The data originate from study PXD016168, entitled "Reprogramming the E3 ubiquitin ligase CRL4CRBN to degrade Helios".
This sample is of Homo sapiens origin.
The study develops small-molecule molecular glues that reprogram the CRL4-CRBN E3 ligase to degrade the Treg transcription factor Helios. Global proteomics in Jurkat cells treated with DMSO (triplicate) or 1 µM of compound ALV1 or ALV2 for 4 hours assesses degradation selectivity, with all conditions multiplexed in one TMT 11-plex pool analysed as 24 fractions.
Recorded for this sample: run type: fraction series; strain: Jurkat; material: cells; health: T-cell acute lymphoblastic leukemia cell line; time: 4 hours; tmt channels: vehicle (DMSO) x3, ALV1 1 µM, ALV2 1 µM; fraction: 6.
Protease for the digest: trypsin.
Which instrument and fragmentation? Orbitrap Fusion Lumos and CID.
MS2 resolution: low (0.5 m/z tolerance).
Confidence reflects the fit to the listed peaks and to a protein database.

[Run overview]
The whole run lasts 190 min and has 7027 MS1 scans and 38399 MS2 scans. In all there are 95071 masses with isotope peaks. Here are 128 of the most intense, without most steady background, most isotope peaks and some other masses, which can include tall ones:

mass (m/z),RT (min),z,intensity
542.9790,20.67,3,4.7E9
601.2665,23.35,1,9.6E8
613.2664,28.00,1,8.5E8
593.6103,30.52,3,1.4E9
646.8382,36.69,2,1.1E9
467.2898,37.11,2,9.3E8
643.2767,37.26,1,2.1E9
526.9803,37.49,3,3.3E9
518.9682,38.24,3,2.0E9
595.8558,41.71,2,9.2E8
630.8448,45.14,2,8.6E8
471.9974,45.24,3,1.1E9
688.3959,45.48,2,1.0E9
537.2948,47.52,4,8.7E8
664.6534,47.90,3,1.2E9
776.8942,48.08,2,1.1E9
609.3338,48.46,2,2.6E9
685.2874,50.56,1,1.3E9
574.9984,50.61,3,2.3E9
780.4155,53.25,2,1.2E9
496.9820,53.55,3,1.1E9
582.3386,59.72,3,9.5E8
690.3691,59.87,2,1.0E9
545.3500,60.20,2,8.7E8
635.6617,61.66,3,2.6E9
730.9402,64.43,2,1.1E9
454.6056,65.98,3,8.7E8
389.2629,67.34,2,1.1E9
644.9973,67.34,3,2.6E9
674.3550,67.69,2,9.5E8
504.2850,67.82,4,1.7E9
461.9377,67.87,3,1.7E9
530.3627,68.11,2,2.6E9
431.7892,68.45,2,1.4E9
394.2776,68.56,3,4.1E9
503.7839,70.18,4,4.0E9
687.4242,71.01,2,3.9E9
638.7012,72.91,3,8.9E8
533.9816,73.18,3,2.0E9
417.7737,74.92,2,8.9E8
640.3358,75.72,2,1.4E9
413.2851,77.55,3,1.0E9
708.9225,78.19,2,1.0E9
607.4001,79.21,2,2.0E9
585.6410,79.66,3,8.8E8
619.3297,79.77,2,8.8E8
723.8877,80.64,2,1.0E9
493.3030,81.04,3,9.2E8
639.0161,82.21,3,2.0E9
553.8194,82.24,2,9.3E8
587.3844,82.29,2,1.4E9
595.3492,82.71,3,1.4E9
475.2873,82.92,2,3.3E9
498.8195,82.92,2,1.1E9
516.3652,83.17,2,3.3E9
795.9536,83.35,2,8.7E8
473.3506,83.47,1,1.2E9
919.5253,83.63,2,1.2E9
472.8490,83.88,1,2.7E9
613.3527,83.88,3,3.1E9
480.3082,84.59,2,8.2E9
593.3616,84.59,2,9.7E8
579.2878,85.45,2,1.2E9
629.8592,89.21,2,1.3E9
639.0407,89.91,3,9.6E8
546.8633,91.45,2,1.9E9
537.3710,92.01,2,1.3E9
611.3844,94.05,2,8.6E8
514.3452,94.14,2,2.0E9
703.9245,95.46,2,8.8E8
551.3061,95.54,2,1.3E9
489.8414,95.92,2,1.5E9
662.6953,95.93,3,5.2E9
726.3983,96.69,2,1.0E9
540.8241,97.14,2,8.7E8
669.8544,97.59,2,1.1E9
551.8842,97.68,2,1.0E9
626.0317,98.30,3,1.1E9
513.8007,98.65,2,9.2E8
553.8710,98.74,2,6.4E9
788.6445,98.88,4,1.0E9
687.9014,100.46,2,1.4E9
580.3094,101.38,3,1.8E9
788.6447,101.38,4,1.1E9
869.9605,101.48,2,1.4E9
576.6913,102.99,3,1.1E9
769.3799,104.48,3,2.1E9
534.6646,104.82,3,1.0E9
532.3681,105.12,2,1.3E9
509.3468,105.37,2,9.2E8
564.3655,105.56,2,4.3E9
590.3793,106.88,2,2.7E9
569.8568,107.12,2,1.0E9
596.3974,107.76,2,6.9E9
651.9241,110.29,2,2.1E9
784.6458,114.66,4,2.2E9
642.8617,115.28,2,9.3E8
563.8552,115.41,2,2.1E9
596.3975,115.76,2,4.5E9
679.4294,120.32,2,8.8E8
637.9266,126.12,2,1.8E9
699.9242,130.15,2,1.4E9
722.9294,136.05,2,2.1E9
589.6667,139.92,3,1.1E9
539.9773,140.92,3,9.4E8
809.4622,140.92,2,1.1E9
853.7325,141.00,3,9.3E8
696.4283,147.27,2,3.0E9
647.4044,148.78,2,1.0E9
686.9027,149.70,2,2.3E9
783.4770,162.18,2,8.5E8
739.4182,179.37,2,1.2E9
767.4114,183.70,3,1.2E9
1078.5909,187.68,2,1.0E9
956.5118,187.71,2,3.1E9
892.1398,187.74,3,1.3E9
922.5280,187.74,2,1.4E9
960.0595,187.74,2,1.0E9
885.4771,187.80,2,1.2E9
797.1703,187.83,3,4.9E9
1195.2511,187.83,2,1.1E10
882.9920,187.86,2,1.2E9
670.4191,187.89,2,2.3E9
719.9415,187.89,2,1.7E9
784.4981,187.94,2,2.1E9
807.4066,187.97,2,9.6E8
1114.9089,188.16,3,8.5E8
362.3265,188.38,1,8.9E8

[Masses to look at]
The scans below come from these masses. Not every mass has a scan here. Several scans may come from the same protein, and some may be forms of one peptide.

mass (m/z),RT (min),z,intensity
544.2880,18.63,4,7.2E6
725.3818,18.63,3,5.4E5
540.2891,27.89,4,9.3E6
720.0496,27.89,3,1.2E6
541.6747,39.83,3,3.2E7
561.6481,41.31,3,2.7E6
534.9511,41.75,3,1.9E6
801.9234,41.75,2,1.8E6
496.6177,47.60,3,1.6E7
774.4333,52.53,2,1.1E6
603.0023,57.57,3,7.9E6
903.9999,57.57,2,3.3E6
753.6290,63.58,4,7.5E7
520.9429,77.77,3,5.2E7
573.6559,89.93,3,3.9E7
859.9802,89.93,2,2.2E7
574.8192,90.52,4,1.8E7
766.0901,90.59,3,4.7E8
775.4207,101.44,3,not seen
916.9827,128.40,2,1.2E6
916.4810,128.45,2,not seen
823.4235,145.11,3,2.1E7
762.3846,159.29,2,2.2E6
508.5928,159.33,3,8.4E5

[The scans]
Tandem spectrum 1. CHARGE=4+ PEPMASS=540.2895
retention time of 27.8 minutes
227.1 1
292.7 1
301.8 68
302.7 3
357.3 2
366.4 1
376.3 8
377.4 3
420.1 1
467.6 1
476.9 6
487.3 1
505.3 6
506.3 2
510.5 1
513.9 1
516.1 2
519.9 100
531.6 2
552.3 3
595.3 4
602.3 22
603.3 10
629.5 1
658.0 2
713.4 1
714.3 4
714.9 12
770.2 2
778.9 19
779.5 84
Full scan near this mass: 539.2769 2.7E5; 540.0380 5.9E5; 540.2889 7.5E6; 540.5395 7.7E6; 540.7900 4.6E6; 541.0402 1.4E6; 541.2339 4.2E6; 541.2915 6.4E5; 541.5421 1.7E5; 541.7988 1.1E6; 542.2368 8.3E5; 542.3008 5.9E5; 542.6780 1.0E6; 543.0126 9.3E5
Candidates, best first:
  [TMT6plex]-RRPDQMEDGLEPEK[TMT6plex], 0.99
Peak assignments: y3(2+) (301.8), y1 (376.3), b10(3+) (476.9), y2 (505.3), y2+i (506.3), b11(3+) (519.9), b13(3+) (595.3), y3 (602.3), y3+i (603.3), b11(2+) (778.9)

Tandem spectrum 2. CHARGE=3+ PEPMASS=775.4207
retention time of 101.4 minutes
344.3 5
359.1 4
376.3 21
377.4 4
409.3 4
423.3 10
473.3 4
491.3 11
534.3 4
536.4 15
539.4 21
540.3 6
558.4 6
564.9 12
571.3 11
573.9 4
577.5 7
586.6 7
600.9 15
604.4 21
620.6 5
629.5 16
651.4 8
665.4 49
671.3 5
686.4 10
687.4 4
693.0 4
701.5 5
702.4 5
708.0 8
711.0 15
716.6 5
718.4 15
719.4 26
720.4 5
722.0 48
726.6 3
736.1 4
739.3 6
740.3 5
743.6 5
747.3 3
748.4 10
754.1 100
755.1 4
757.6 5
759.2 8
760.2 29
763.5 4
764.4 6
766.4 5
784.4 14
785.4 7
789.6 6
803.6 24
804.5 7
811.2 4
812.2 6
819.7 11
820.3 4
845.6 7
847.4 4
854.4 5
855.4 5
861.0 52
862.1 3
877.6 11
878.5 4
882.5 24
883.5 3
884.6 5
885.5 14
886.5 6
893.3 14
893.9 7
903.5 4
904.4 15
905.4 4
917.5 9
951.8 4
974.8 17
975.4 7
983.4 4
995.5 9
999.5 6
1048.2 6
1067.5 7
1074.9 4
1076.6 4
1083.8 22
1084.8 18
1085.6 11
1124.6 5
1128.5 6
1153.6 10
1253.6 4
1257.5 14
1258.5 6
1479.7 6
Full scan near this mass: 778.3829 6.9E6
Candidates, best first:
  [TMT6plex]-EK[TMT6plex]EPEEELYDLS[Formyl]K[TMT6plex], 0.90
Peak assignments: y1 (376.3), y1+i (377.4), b3(2+) (423.3), y2-H2O (473.3), y2 (491.3), b5(2+) (536.4), b6(2+) (600.9), y3 (604.4), b7(2+) (665.4), y4-H2O (701.5), b2 (716.6), y4 (719.4), y4+i (720.4), b8(2+) (722.0), b9(2+) (803.6), b3 (845.6), b10(2+) (861.0), y5 (882.5), y5+i (883.5), b11(2+) (917.5), y6 (995.5), y7 (1124.6), y8 (1253.6), y10 (1479.7)

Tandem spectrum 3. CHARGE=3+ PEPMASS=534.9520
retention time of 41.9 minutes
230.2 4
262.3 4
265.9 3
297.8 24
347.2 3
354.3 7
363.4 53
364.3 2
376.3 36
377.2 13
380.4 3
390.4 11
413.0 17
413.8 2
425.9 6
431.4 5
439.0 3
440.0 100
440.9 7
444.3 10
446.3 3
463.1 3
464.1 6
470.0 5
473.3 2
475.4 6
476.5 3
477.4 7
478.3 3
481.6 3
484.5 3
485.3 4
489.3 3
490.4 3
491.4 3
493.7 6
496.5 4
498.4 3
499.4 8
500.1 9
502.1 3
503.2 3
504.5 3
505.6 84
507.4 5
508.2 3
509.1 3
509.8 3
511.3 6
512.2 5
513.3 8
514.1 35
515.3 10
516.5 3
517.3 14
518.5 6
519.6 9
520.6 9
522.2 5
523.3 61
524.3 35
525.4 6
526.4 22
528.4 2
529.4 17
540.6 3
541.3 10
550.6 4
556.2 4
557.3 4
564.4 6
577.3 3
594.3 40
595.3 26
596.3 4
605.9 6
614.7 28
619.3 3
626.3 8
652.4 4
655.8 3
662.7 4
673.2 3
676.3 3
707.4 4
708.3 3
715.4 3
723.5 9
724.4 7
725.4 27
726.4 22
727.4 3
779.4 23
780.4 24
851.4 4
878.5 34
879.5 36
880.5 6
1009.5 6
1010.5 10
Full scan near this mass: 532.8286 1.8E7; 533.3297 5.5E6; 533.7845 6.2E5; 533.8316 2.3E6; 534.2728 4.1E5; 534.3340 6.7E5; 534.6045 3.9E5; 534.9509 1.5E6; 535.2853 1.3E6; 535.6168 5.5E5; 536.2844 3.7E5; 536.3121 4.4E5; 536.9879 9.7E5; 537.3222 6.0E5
Candidates, best first:
  [TMT6plex]-SYNGGAVMAM[Oxidation]K[TMT6plex], 0.90
  [TMT6plex]-SYNGGAVM[Oxidation]AMK[TMT6plex], 0.05
The doubt is over which residue is modified.
Peak assignments (top candidate): y3(2+) or b3(2+) (297.8), y4(2+) (363.4), y1 (376.3), y1+i (377.2), b6(2+) (390.4), y5(2+) (413.0), b7(2+) (440.0), y8(2+) or b8(2+) (505.6), y2 (523.3), y3 or b3 (594.3), b10(2+) (614.7), y4 (725.4), b6 (779.4), b7 (878.5)

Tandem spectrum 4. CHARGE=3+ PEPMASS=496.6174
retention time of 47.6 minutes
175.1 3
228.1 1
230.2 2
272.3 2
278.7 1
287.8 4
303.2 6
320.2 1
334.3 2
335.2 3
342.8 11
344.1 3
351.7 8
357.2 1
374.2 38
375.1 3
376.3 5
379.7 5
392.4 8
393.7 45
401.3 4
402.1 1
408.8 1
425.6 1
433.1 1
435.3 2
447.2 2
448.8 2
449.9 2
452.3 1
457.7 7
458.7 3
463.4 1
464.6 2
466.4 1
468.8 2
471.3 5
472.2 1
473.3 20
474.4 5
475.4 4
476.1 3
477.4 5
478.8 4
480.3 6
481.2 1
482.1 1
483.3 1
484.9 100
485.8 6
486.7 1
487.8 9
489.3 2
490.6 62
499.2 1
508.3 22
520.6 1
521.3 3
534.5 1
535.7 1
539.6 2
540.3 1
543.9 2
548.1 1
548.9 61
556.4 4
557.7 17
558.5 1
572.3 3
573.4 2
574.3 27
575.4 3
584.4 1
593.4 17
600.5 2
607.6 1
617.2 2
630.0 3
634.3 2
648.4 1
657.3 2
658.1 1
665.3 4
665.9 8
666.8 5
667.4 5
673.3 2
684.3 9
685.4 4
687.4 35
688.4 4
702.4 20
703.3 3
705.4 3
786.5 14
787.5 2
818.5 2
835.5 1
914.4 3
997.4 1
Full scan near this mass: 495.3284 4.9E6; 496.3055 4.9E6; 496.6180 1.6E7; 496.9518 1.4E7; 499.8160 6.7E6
Candidates, best first:
  [TMT6plex]-GLATDVQTVAQR, 0.99
Peak assignments: y1 (175.1), y2 (303.2), y6-H2O(2+) (342.8), y6(2+) (351.7), y3 (374.2), y3+i (375.1), y7-H2O(2+) (392.4), b6(2+) (393.7), y7(2+) (401.3), b3 (471.3), b3+i (472.2), y4 (473.3), y4+i (474.4), p-H2O(3+) (490.6), b8(2+) (508.3), b9-H2O(2+) (548.9), b9(2+) (557.7), b4 (572.3), y5 (574.3), y5+i (575.4), b10(2+) (593.4), y6-H2O (684.3), b5 (687.4), b5+i (688.4), y6 (702.4), y6+i (703.3), b6 (786.5), b6+i (787.5)

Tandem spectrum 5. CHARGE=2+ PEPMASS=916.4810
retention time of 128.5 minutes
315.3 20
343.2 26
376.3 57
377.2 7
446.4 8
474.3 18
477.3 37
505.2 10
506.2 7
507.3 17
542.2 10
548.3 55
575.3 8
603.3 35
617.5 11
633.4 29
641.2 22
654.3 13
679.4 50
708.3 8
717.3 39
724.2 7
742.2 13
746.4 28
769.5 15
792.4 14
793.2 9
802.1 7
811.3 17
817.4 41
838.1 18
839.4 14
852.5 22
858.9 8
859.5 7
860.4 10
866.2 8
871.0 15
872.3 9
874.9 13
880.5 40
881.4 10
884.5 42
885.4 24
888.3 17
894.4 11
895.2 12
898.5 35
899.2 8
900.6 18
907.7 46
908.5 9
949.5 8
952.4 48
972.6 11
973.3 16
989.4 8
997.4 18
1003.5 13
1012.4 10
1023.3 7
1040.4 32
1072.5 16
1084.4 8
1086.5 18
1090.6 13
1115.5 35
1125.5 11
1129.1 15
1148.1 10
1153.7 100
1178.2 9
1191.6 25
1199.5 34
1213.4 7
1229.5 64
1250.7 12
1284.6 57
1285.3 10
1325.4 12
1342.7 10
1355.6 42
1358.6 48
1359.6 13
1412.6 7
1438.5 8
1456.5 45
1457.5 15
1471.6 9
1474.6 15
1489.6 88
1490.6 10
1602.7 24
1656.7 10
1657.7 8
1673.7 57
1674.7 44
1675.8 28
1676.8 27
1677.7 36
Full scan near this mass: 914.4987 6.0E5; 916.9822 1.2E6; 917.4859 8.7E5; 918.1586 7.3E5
Candidates, best first:
  [TMT6plex]-IMENYC[Carbamidomethyl]LMATK[TMT6plex], 0.99
Peak assignments: a1 (315.3), b1 (343.2), y1 (376.3), y1+i (377.2), a2 (446.4), b2 (474.3), y2 (477.3), y3 (548.3), a3 (575.3), b3 (603.3), y4 (679.4), b4 (717.3), y5 (792.4), y5+i (793.2), b5 (880.5), b5+i (881.4), p-H2O(2+) (907.7), y6 (952.4), a6 (1012.4), b6-NH3 (1023.3), b6 (1040.4), y7 (1115.5), a7 (1125.5), y8 (1229.5), b8 (1284.6), b9 (1355.6), y9 (1358.6), y9+i (1359.6), b10-H2O (1438.5), b10 (1456.5), b10+i (1457.5), y10 (1489.6), y10+i (1490.6)

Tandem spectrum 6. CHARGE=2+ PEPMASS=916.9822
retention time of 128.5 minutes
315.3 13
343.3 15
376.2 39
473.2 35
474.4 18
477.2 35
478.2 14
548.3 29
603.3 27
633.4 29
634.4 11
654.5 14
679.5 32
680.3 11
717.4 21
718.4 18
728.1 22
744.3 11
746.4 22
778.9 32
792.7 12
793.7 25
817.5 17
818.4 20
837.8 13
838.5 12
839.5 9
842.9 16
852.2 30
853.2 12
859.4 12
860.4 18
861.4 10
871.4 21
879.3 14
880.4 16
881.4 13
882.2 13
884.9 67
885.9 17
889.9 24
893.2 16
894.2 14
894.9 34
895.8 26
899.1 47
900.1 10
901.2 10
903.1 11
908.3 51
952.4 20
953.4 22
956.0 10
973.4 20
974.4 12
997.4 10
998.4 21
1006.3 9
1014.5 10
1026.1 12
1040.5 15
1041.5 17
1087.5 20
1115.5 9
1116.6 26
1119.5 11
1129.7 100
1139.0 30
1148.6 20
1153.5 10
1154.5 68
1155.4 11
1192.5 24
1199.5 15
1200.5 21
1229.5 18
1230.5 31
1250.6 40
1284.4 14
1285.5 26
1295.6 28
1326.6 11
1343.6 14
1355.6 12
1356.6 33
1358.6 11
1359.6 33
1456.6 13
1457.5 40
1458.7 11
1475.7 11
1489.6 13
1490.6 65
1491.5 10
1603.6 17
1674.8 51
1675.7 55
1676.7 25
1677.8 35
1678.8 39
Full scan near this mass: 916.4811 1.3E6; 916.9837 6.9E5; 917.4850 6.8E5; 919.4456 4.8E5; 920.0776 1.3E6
Candidates, best first:
  [TMT6plex]-IMENYC[Carbamidomethyl]LMATK[TMT6plex] selected as M+1, 0.90
Peak assignments: a1 (315.3), b1 (343.3), y1 (376.2), y2 (477.2), y2+i (478.2), y3 (548.3), b3 (603.3), y4 (679.5), y4+i (680.3), b4 (717.4), b5 (880.4), p-NH3(2+) (908.3), y6 (952.4), b6 (1040.5), y7 (1115.5), b7 (1153.5), y8 (1229.5), b8 (1284.4), b9 (1355.6), y9 (1358.6), b10 (1456.6), y10 (1489.6)

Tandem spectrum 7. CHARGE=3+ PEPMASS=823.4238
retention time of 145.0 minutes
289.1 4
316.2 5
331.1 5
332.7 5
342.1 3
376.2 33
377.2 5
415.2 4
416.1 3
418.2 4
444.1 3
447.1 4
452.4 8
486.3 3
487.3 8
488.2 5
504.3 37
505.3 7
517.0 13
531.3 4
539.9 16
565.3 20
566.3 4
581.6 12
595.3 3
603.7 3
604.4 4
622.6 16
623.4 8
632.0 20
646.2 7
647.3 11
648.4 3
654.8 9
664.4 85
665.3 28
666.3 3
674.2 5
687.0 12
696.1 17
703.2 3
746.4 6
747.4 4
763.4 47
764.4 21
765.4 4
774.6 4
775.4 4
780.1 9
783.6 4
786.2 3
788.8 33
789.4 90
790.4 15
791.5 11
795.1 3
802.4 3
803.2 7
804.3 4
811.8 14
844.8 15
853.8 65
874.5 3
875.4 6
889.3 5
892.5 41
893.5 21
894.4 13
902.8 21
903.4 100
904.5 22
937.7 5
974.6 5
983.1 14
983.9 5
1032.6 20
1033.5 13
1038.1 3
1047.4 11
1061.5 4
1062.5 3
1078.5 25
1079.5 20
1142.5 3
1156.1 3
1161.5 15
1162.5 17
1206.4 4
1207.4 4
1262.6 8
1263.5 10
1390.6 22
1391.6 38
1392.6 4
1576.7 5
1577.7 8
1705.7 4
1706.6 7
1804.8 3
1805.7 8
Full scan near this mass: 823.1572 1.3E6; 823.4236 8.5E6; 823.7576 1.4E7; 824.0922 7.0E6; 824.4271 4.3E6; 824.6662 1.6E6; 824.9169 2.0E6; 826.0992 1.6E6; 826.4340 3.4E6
Candidates, best first:
  [TMT6plex]-TSFGPALEETQWEVC[Carbamidomethyl]QK[TMT6plex], 0.99
Peak assignments: b1 (331.1), y3(2+) (332.7), y1 (376.2), y1+i (377.2), b2 (418.2), y2-H2O (486.3), y2-NH3 (487.3), y2 (504.3), y2+i (505.3), b8(2+) (517.0), y6(2+) (539.9), b3 (565.3), b3+i (566.3), b9(2+) (581.6), b10(2+) (632.0), y3-NH3 (647.3), y3-NH3+i (648.4), y8(2+) (654.8), y3 (664.4), y3+i (665.3), b11-H2O(2+) (687.0), b11(2+) (696.1), y4-NH3 (746.4), y4-NH3+i (747.4), y4 (763.4), y4+i (764.4), b12(2+) (788.8), b13-H2O(2+) or b13-NH3(2+) (844.8), b13(2+) (853.8), y5-H2O (874.5), y5 (892.5), y5+i (893.5), b14(2+) (902.8), b7 (903.4), b7+i (904.5), b15(2+) (983.1), b8 (1032.6), b8+i (1033.5), b16(2+) (1047.4), y6-NH3 (1061.5), y6-NH3+i (1062.5), y6 (1078.5), y6+i (1079.5), b9 (1161.5), y7 (1206.4), b10 (1262.6), b11 (1390.6), b12 (1576.7), b13 (1705.7), b14 (1804.8)

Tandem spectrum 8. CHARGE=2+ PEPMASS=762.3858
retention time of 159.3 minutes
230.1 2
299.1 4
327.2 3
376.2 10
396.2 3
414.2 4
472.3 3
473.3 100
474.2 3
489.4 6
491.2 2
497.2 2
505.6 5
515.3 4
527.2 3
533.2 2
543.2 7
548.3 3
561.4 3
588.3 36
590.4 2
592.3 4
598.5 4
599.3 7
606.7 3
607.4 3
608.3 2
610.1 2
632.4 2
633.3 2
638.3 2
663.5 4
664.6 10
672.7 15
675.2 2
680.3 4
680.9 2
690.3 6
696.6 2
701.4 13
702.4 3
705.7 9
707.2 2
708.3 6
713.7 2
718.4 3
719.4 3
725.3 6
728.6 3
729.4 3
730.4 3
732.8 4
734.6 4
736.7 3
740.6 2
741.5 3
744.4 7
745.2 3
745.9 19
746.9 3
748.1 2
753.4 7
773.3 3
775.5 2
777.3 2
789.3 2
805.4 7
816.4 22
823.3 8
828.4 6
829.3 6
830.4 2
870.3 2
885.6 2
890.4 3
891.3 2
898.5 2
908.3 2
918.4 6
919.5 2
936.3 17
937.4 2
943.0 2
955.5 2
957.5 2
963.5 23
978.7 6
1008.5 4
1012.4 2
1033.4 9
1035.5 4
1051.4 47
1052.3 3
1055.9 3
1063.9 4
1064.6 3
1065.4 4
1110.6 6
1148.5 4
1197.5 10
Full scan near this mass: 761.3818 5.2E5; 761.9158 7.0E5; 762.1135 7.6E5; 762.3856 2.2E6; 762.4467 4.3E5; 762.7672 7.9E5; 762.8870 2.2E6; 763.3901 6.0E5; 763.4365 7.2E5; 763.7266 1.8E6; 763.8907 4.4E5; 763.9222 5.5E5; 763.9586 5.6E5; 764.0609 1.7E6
Candidates, best first:
  YYSFFDLDPK[TMT6plex], 0.99
Peak assignments: a2 (299.1), b2 (327.2), y1 (376.2), b3-H2O (396.2), b3 (414.2), y2 (473.3), y2+i (474.2), b4-H2O (543.2), y3 (588.3), b5-H2O (690.3), y4 (701.4), y4+i (702.4), b5 (708.3), y5 (816.4), b6 (823.3), a7 (908.3), b7-H2O (918.4), b7-H2O+i (919.5), b7 (936.3), b7+i (937.4), y6 (963.5), b8-H2O (1033.4), b8 (1051.4), b8+i (1052.3), y7 (1110.6), b9 (1148.5), y8 (1197.5)

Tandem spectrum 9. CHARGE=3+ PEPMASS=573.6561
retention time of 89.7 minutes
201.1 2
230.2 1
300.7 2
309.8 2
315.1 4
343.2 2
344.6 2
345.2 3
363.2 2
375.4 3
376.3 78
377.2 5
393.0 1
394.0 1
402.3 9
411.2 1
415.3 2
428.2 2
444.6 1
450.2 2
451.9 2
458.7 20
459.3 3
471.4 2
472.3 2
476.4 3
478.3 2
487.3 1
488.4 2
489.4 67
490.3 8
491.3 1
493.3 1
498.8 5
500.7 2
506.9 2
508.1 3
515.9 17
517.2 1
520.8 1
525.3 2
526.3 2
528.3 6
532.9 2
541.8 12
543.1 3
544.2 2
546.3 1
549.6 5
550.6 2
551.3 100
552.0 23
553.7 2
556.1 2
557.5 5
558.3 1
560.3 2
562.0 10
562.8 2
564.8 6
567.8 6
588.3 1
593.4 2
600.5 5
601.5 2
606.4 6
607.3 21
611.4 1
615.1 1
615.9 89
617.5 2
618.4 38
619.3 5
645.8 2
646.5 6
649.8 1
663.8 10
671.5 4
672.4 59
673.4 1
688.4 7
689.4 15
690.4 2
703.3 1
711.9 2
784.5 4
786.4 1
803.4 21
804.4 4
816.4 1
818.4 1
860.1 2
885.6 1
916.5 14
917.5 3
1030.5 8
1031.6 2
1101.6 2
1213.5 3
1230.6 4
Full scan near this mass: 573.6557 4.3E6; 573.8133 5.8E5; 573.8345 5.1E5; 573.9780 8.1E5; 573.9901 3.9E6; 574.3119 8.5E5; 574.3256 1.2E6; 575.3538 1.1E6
Candidates, best first:
  [TMT6plex]-GQLC[Carbamidomethyl]DLNAELK[TMT6plex], 0.99
Peak assignments: y1 (376.3), y1+i (377.2), y5(2+) or b5(2+) (402.3), b2 (415.3), b6(2+) or y6(2+) (458.7), y2-H2O (471.4), y2 (489.4), y2+i (490.3), b7-H2O(2+) (506.9), b7(2+) (515.9), b3 (528.3), b8(2+) (551.3), b9(2+) (615.9), y3 (618.4), y3+i (619.3), b10-H2O(2+) or b10-NH3(2+) (663.8), b10(2+) (672.4), b4 (688.4), y4 (689.4), y4+i (690.4), y5 or b5 (803.4), b6 or y6 (916.5), b7 (1030.5), b9-NH3 (1213.5), b9 (1230.6)

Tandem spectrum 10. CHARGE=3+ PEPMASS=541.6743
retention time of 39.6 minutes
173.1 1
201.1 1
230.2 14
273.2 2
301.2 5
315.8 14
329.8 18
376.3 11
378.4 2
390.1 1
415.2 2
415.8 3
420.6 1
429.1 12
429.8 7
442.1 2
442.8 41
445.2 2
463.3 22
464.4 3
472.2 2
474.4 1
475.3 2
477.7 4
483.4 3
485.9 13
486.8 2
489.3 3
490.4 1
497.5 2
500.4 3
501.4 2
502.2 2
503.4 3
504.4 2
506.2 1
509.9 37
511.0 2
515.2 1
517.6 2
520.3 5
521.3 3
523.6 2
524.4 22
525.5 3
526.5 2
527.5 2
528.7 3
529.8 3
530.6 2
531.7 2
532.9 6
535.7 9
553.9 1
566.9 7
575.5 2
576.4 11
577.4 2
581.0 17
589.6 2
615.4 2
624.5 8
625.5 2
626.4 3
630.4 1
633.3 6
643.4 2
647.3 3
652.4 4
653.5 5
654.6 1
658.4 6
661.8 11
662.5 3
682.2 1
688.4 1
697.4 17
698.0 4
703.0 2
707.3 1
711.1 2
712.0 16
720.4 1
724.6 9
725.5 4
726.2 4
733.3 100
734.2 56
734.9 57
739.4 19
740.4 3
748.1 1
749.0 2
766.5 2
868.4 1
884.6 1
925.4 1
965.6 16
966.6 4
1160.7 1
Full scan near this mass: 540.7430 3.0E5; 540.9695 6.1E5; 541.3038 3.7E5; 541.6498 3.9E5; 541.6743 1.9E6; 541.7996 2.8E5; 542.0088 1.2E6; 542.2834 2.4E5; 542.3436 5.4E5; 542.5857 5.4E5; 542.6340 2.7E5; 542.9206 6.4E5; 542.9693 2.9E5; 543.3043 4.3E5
Candidates, best first:
  [TMT6plex]-AK[TMT6plex]PEYISK[TMT6plex], 0.99
Peak assignments: a1 (273.2), b1 (301.2), b2(2+) (329.8), y1 (376.3), b4(2+) (442.8), y2 (463.3), y2+i (464.4), y6(2+) (483.4), b5(2+) (524.4), p-H2O(3+) (535.7), y3 (576.4), y3+i (577.4), b6(2+) (581.0), b7(2+) (624.5), b2 (658.4), y7(2+) (661.8), y4 (739.4), y4+i (740.4), y6 (965.6), y6+i (966.6)

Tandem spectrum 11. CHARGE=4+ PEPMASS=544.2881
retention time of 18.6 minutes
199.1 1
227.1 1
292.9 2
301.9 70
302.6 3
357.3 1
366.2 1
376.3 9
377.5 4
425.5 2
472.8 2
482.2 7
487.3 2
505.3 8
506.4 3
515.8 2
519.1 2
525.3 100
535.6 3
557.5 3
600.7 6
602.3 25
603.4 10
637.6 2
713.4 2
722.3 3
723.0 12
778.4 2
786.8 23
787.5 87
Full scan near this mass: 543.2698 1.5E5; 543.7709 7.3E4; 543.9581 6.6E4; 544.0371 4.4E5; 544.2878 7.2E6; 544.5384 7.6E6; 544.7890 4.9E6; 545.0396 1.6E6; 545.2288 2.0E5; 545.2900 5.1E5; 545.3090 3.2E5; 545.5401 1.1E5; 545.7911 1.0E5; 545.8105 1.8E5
Relative to scan 1, this peptide measures about 15.99 Da heavier. Recurring here: scan 1's y1, y2, y3 and y3(2+). Shifted by that mass, divided by the ion's charge: scan 1's b11(2+) to 786.8.
Candidates, best first:
  [TMT6plex]-RRPDQM[Oxidation]EDGLEPEK[TMT6plex], 0.90
Peak assignments: y3(2+) (301.9), y1 (376.3), y2 (505.3), y2+i (506.4), b11(3+) or b2-NH3 (525.3), b12(3+) (557.5), y3 (602.3), y3+i (603.4), b10(2+) (722.3), b11(2+) (786.8)

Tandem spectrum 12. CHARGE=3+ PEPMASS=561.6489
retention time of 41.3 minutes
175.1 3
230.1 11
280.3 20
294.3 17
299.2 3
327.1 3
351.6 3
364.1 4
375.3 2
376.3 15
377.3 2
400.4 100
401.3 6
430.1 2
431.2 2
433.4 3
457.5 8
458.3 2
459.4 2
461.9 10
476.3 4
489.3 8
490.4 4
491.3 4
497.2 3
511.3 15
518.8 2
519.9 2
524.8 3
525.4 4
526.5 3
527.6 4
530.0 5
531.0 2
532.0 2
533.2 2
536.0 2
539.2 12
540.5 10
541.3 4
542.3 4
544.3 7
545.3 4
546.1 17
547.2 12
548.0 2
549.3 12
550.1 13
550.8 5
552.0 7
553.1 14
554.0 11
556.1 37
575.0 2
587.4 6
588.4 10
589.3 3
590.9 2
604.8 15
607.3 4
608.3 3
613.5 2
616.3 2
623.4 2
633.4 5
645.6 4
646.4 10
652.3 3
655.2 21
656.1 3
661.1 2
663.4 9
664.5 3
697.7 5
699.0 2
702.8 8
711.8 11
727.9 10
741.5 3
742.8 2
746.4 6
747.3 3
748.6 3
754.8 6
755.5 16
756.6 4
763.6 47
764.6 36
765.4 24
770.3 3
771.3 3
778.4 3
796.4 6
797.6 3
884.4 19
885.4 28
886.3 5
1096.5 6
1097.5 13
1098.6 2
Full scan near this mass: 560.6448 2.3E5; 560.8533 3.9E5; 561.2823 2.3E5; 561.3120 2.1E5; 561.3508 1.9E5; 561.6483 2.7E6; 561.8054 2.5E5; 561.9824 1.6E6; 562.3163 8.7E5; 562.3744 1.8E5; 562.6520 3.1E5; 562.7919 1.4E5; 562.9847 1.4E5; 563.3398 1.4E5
Candidates, best first:
  [TMT6plex]-K[TMT6plex]PDNYMTLSR, 0.99
Peak assignments: y1 (175.1), b1(2+) (294.3), y3 (375.3), b3(2+) (400.4), b4(2+) (457.5), y4 (476.3), b5(2+) (539.2), b1 (587.4), b6(2+) (604.8), y5 (607.3), b7(2+) (655.2), b8(2+) (711.8), y6 (770.3), y7 (884.4), y9 (1096.5)

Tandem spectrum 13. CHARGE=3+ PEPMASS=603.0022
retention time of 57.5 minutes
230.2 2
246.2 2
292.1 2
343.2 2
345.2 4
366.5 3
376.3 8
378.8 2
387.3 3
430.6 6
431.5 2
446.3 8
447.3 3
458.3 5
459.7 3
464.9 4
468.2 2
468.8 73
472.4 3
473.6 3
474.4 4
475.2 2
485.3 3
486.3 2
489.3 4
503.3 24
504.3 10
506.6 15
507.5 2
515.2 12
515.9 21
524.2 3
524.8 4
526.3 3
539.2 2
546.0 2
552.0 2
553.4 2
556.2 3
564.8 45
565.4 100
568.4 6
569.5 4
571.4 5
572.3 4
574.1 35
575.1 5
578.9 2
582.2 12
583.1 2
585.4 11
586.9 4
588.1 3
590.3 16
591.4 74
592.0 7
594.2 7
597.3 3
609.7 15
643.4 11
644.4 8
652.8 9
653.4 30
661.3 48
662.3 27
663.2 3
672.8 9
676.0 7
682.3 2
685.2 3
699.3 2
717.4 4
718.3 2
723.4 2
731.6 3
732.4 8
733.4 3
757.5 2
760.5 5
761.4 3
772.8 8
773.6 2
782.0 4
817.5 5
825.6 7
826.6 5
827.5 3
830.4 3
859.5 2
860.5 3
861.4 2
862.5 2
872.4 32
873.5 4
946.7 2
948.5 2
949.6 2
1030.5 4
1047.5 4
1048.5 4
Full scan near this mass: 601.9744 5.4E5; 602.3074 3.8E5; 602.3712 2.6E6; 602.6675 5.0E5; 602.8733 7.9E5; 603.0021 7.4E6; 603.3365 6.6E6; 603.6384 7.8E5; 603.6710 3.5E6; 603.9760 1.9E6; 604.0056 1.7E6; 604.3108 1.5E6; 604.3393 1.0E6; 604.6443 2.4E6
Candidates, best first:
  [TMT6plex]-PLQYQSTVASGTVAR, 0.99
Peak assignments: y3 (345.2), y4 (446.3), y4+i (447.3), y5 (503.3), y5+i (504.3), b7-H2O(2+) (515.2), b8-H2O(2+) (564.8), b3 (568.4), b8(2+) (574.1), y6 (590.3), b9(2+) (609.7), b10(2+) (652.8), y7 (661.3), y7+i (662.3), y8 (760.5), y8+i (761.4), b5 (859.5), y10 (948.5), y10+i (949.6), b7 (1047.5)

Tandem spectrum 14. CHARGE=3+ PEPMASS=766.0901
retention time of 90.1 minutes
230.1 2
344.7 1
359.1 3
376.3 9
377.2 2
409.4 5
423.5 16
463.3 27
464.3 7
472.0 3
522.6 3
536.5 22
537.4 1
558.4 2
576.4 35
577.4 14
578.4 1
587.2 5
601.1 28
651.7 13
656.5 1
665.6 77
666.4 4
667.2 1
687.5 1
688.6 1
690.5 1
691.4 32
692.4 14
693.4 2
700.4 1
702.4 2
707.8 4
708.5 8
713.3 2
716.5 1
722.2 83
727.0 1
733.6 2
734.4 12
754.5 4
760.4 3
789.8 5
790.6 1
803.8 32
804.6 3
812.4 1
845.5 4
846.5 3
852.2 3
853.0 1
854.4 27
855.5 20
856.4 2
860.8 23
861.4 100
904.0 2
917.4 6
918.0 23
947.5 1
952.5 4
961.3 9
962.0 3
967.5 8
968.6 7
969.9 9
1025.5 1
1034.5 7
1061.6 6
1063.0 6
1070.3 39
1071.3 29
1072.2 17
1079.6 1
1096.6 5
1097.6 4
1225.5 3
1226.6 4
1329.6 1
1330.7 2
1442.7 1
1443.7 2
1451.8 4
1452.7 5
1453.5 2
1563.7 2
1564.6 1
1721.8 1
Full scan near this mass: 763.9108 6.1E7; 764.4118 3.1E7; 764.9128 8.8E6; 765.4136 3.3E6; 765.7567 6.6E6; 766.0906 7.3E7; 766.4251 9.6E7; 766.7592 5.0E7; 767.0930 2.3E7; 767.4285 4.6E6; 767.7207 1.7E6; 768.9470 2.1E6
Relative to scan 2, this peptide measures about 27.99 Da lighter. The peaks in common include scan 2's b5(2+), b6(2+), b7(2+), b8(2+), b9(2+), b10(2+), b11(2+) and y1. Shifted by that mass: that scan's y2 to 463.3, y3 to 576.4, y4 to 691.4, y5 to 854.4, y6 to 967.5.
Candidates, best first:
  [TMT6plex]-EK[TMT6plex]EPEEELYDLSK[TMT6plex], 0.99
Peak assignments: b1 (359.1), y1 (376.3), y1+i (377.2), b3(2+) (423.5), y2 (463.3), y2+i (464.3), b4(2+) (472.0), b5(2+) (536.5), y3 (576.4), y3+i (577.4), b6(2+) (601.1), b7(2+) (665.6), y4 (691.4), y4+i (692.4), b2 (716.5), b8(2+) (722.2), p-H2O(3+) (760.4), b9(2+) (803.8), b3 (845.5), b3+i (846.5), y5 (854.4), b10(2+) (860.8), b11(2+) (917.4), b12(2+) or y12-NH3(2+) (961.3), y6 (967.5), y12(2+) (969.9), y7 (1096.6), y8 (1225.5), b7 (1329.6), y10 (1451.8)

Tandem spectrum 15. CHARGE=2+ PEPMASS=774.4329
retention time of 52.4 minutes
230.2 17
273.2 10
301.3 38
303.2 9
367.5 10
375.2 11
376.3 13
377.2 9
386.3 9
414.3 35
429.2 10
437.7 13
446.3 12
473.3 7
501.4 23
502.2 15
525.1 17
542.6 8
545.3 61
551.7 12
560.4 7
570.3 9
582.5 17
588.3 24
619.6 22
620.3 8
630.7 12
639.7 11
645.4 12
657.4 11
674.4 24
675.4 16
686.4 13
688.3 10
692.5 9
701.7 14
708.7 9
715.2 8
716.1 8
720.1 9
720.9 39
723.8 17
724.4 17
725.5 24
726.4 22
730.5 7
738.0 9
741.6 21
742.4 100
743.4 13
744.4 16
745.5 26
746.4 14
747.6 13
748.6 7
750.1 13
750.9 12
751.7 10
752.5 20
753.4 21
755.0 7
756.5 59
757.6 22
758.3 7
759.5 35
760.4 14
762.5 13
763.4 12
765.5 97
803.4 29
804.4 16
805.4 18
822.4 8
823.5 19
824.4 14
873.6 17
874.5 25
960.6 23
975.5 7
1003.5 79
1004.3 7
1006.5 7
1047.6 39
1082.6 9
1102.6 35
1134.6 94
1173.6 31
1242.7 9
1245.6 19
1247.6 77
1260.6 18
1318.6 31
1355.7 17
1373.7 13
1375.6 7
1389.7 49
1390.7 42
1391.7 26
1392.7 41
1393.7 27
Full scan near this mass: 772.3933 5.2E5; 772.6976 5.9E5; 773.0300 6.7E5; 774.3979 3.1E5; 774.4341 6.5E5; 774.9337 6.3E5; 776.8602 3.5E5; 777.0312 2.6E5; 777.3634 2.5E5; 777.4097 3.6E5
Candidates, best first:
  [TMT6plex]-ALSSSQAEVASLR, 0.99
Peak assignments: a1 (273.2), b1 (301.3), y3 (375.2), a2 (386.3), b2 (414.3), y4 (446.3), a3 (473.3), b3 (501.4), y5 (545.3), a4 (560.4), b4-H2O (570.3), b4 (588.3), b5-H2O or y6-NH3 (657.4), y6 (674.4), b5 (675.4), y7 (745.5), y7+i (746.4), p-H2O(2+) (765.5), b6 (803.4), b6+i (804.4), y8 (873.6), b7 (874.5), y9 (960.6), a8 (975.5), b8 (1003.5), b8+i (1004.3), y10 (1047.6), b9 (1102.6), y11 (1134.6), b10 (1173.6), b11-H2O (1242.7), y12 (1247.6), b11 (1260.6), b12-H2O (1355.7), b12 (1373.7)

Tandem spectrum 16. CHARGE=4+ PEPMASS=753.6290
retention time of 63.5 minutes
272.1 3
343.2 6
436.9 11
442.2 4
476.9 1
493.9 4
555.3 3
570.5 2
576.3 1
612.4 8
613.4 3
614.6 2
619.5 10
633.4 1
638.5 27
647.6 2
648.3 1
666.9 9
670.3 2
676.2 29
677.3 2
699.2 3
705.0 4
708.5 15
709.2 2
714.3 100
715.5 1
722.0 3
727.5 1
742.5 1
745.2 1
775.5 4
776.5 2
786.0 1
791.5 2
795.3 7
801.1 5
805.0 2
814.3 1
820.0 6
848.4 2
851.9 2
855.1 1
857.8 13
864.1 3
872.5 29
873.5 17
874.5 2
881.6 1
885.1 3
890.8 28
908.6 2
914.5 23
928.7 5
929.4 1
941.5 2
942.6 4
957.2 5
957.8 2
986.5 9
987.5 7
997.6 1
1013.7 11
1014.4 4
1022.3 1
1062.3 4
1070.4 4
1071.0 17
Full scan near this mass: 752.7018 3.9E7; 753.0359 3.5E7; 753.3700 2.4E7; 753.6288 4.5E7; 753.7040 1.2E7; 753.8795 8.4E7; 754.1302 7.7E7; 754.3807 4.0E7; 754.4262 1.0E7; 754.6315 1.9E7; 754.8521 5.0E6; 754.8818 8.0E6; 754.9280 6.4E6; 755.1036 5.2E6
Candidates, best first:
  [TMT6plex]-TGSGGPGNHPHGPDASAEGLNPYGLVAPR, 0.99
Peak assignments: y2 (272.1), y3 (343.2), y8(2+) (436.9), y4 (442.2), y5 (555.3), y6 (612.4), y6+i (613.4), b18(3+) (619.5), b19(3+) (638.5), b20(3+) (676.2), b21(3+) (714.3), y7 (775.5), y7+i (776.5), b25(3+) (857.8), y8 (872.5), y8+i (873.5), b26(3+) (890.8), b27(3+) (914.5), b19(2+) (957.2), y9 (986.5), y9+i (987.5), b20(2+) (1013.7), b21(2+) (1071.0)

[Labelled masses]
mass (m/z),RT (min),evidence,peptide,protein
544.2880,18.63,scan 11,[TMT6plex]-RRPDQM[Oxidation]EDGLEPEK[TMT6plex],KIFC1
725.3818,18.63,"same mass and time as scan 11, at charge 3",[TMT6plex]-RRPDQM[Oxidation]EDGLEPEK[TMT6plex],KIFC1
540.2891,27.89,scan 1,[TMT6plex]-RRPDQMEDGLEPEK[TMT6plex],KIFC1
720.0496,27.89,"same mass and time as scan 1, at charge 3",[TMT6plex]-RRPDQMEDGLEPEK[TMT6plex],KIFC1
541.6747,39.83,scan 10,[TMT6plex]-AK[TMT6plex]PEYISK[TMT6plex],GNL2
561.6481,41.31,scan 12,[TMT6plex]-K[TMT6plex]PDNYMTLSR,TTC21B
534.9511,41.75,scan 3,[TMT6plex]-SYNGGAVMAM[Oxidation]K[TMT6plex] (site uncertain),PSMB3
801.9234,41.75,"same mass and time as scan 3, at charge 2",[TMT6plex]-SYNGGAVMAM[Oxidation]K[TMT6plex] (site uncertain),PSMB3
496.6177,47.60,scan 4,[TMT6plex]-GLATDVQTVAQR,PSMB3
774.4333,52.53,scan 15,[TMT6plex]-ALSSSQAEVASLR,KIFC1
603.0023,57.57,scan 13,[TMT6plex]-PLQYQSTVASGTVAR,GNL2
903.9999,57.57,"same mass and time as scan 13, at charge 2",[TMT6plex]-PLQYQSTVASGTVAR,GNL2
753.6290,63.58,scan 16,[TMT6plex]-TGSGGPGNHPHGPDASAEGLNPYGLVAPR,FERMT3
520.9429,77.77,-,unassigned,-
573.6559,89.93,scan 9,[TMT6plex]-GQLC[Carbamidomethyl]DLNAELK[TMT6plex],KIFC1
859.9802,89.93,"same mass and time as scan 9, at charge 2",[TMT6plex]-GQLC[Carbamidomethyl]DLNAELK[TMT6plex],KIFC1
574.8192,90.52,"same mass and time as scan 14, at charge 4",[TMT6plex]-EK[TMT6plex]EPEEELYDLSK[TMT6plex],FERMT3
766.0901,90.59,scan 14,[TMT6plex]-EK[TMT6plex]EPEEELYDLSK[TMT6plex],FERMT3
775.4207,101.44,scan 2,[TMT6plex]-EK[TMT6plex]EPEEELYDLS[Formyl]K[TMT6plex],FERMT3
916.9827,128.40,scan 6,[TMT6plex]-IMENYC[Carbamidomethyl]LMATK[TMT6plex] selected as M+1,TTC21B
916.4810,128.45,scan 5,[TMT6plex]-IMENYC[Carbamidomethyl]LMATK[TMT6plex],TTC21B
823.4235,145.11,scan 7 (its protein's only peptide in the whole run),[TMT6plex]-TSFGPALEETQWEVC[Carbamidomethyl]QK[TMT6plex],LZTS1 (rests on one peptide)
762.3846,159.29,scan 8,YYSFFDLDPK[TMT6plex],FERMT3
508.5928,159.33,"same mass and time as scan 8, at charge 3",YYSFFDLDPK[TMT6plex],FERMT3

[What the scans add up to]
- Scans 1, 9, 11 and 15: 3 peptides of Kinesin-like protein KIFC1 (KIFC1, Q9BW19). These scans cover residues 37-50, 141-151 and 261-273 of its 673 residues.
- Scans 2, 8, 14 and 16: 3 peptides of Fermitin family homolog 3 (FERMT3, Q86UX7). These scans cover residues 154-166, 253-262 and 482-510 of its 667 residues.
- Scans 3 and 4: 2 peptides of Proteasome subunit beta type-3 (PSMB3, P49720). These scans cover residues 5-15 and 55-66 of its 205 residues.
- Scans 5, 6 and 12: 2 peptides of Tetratricopeptide repeat protein 21B (TTC21B, Q7Z4L5). These scans cover residues 982-991 and 1124-1134 of its 1316 residues.
- Scans 10 and 13: 2 peptides of Nucleolar GTP-binding protein 2 (GNL2, Q13823). These scans cover residues 59-73 and 401-408 of its 731 residues.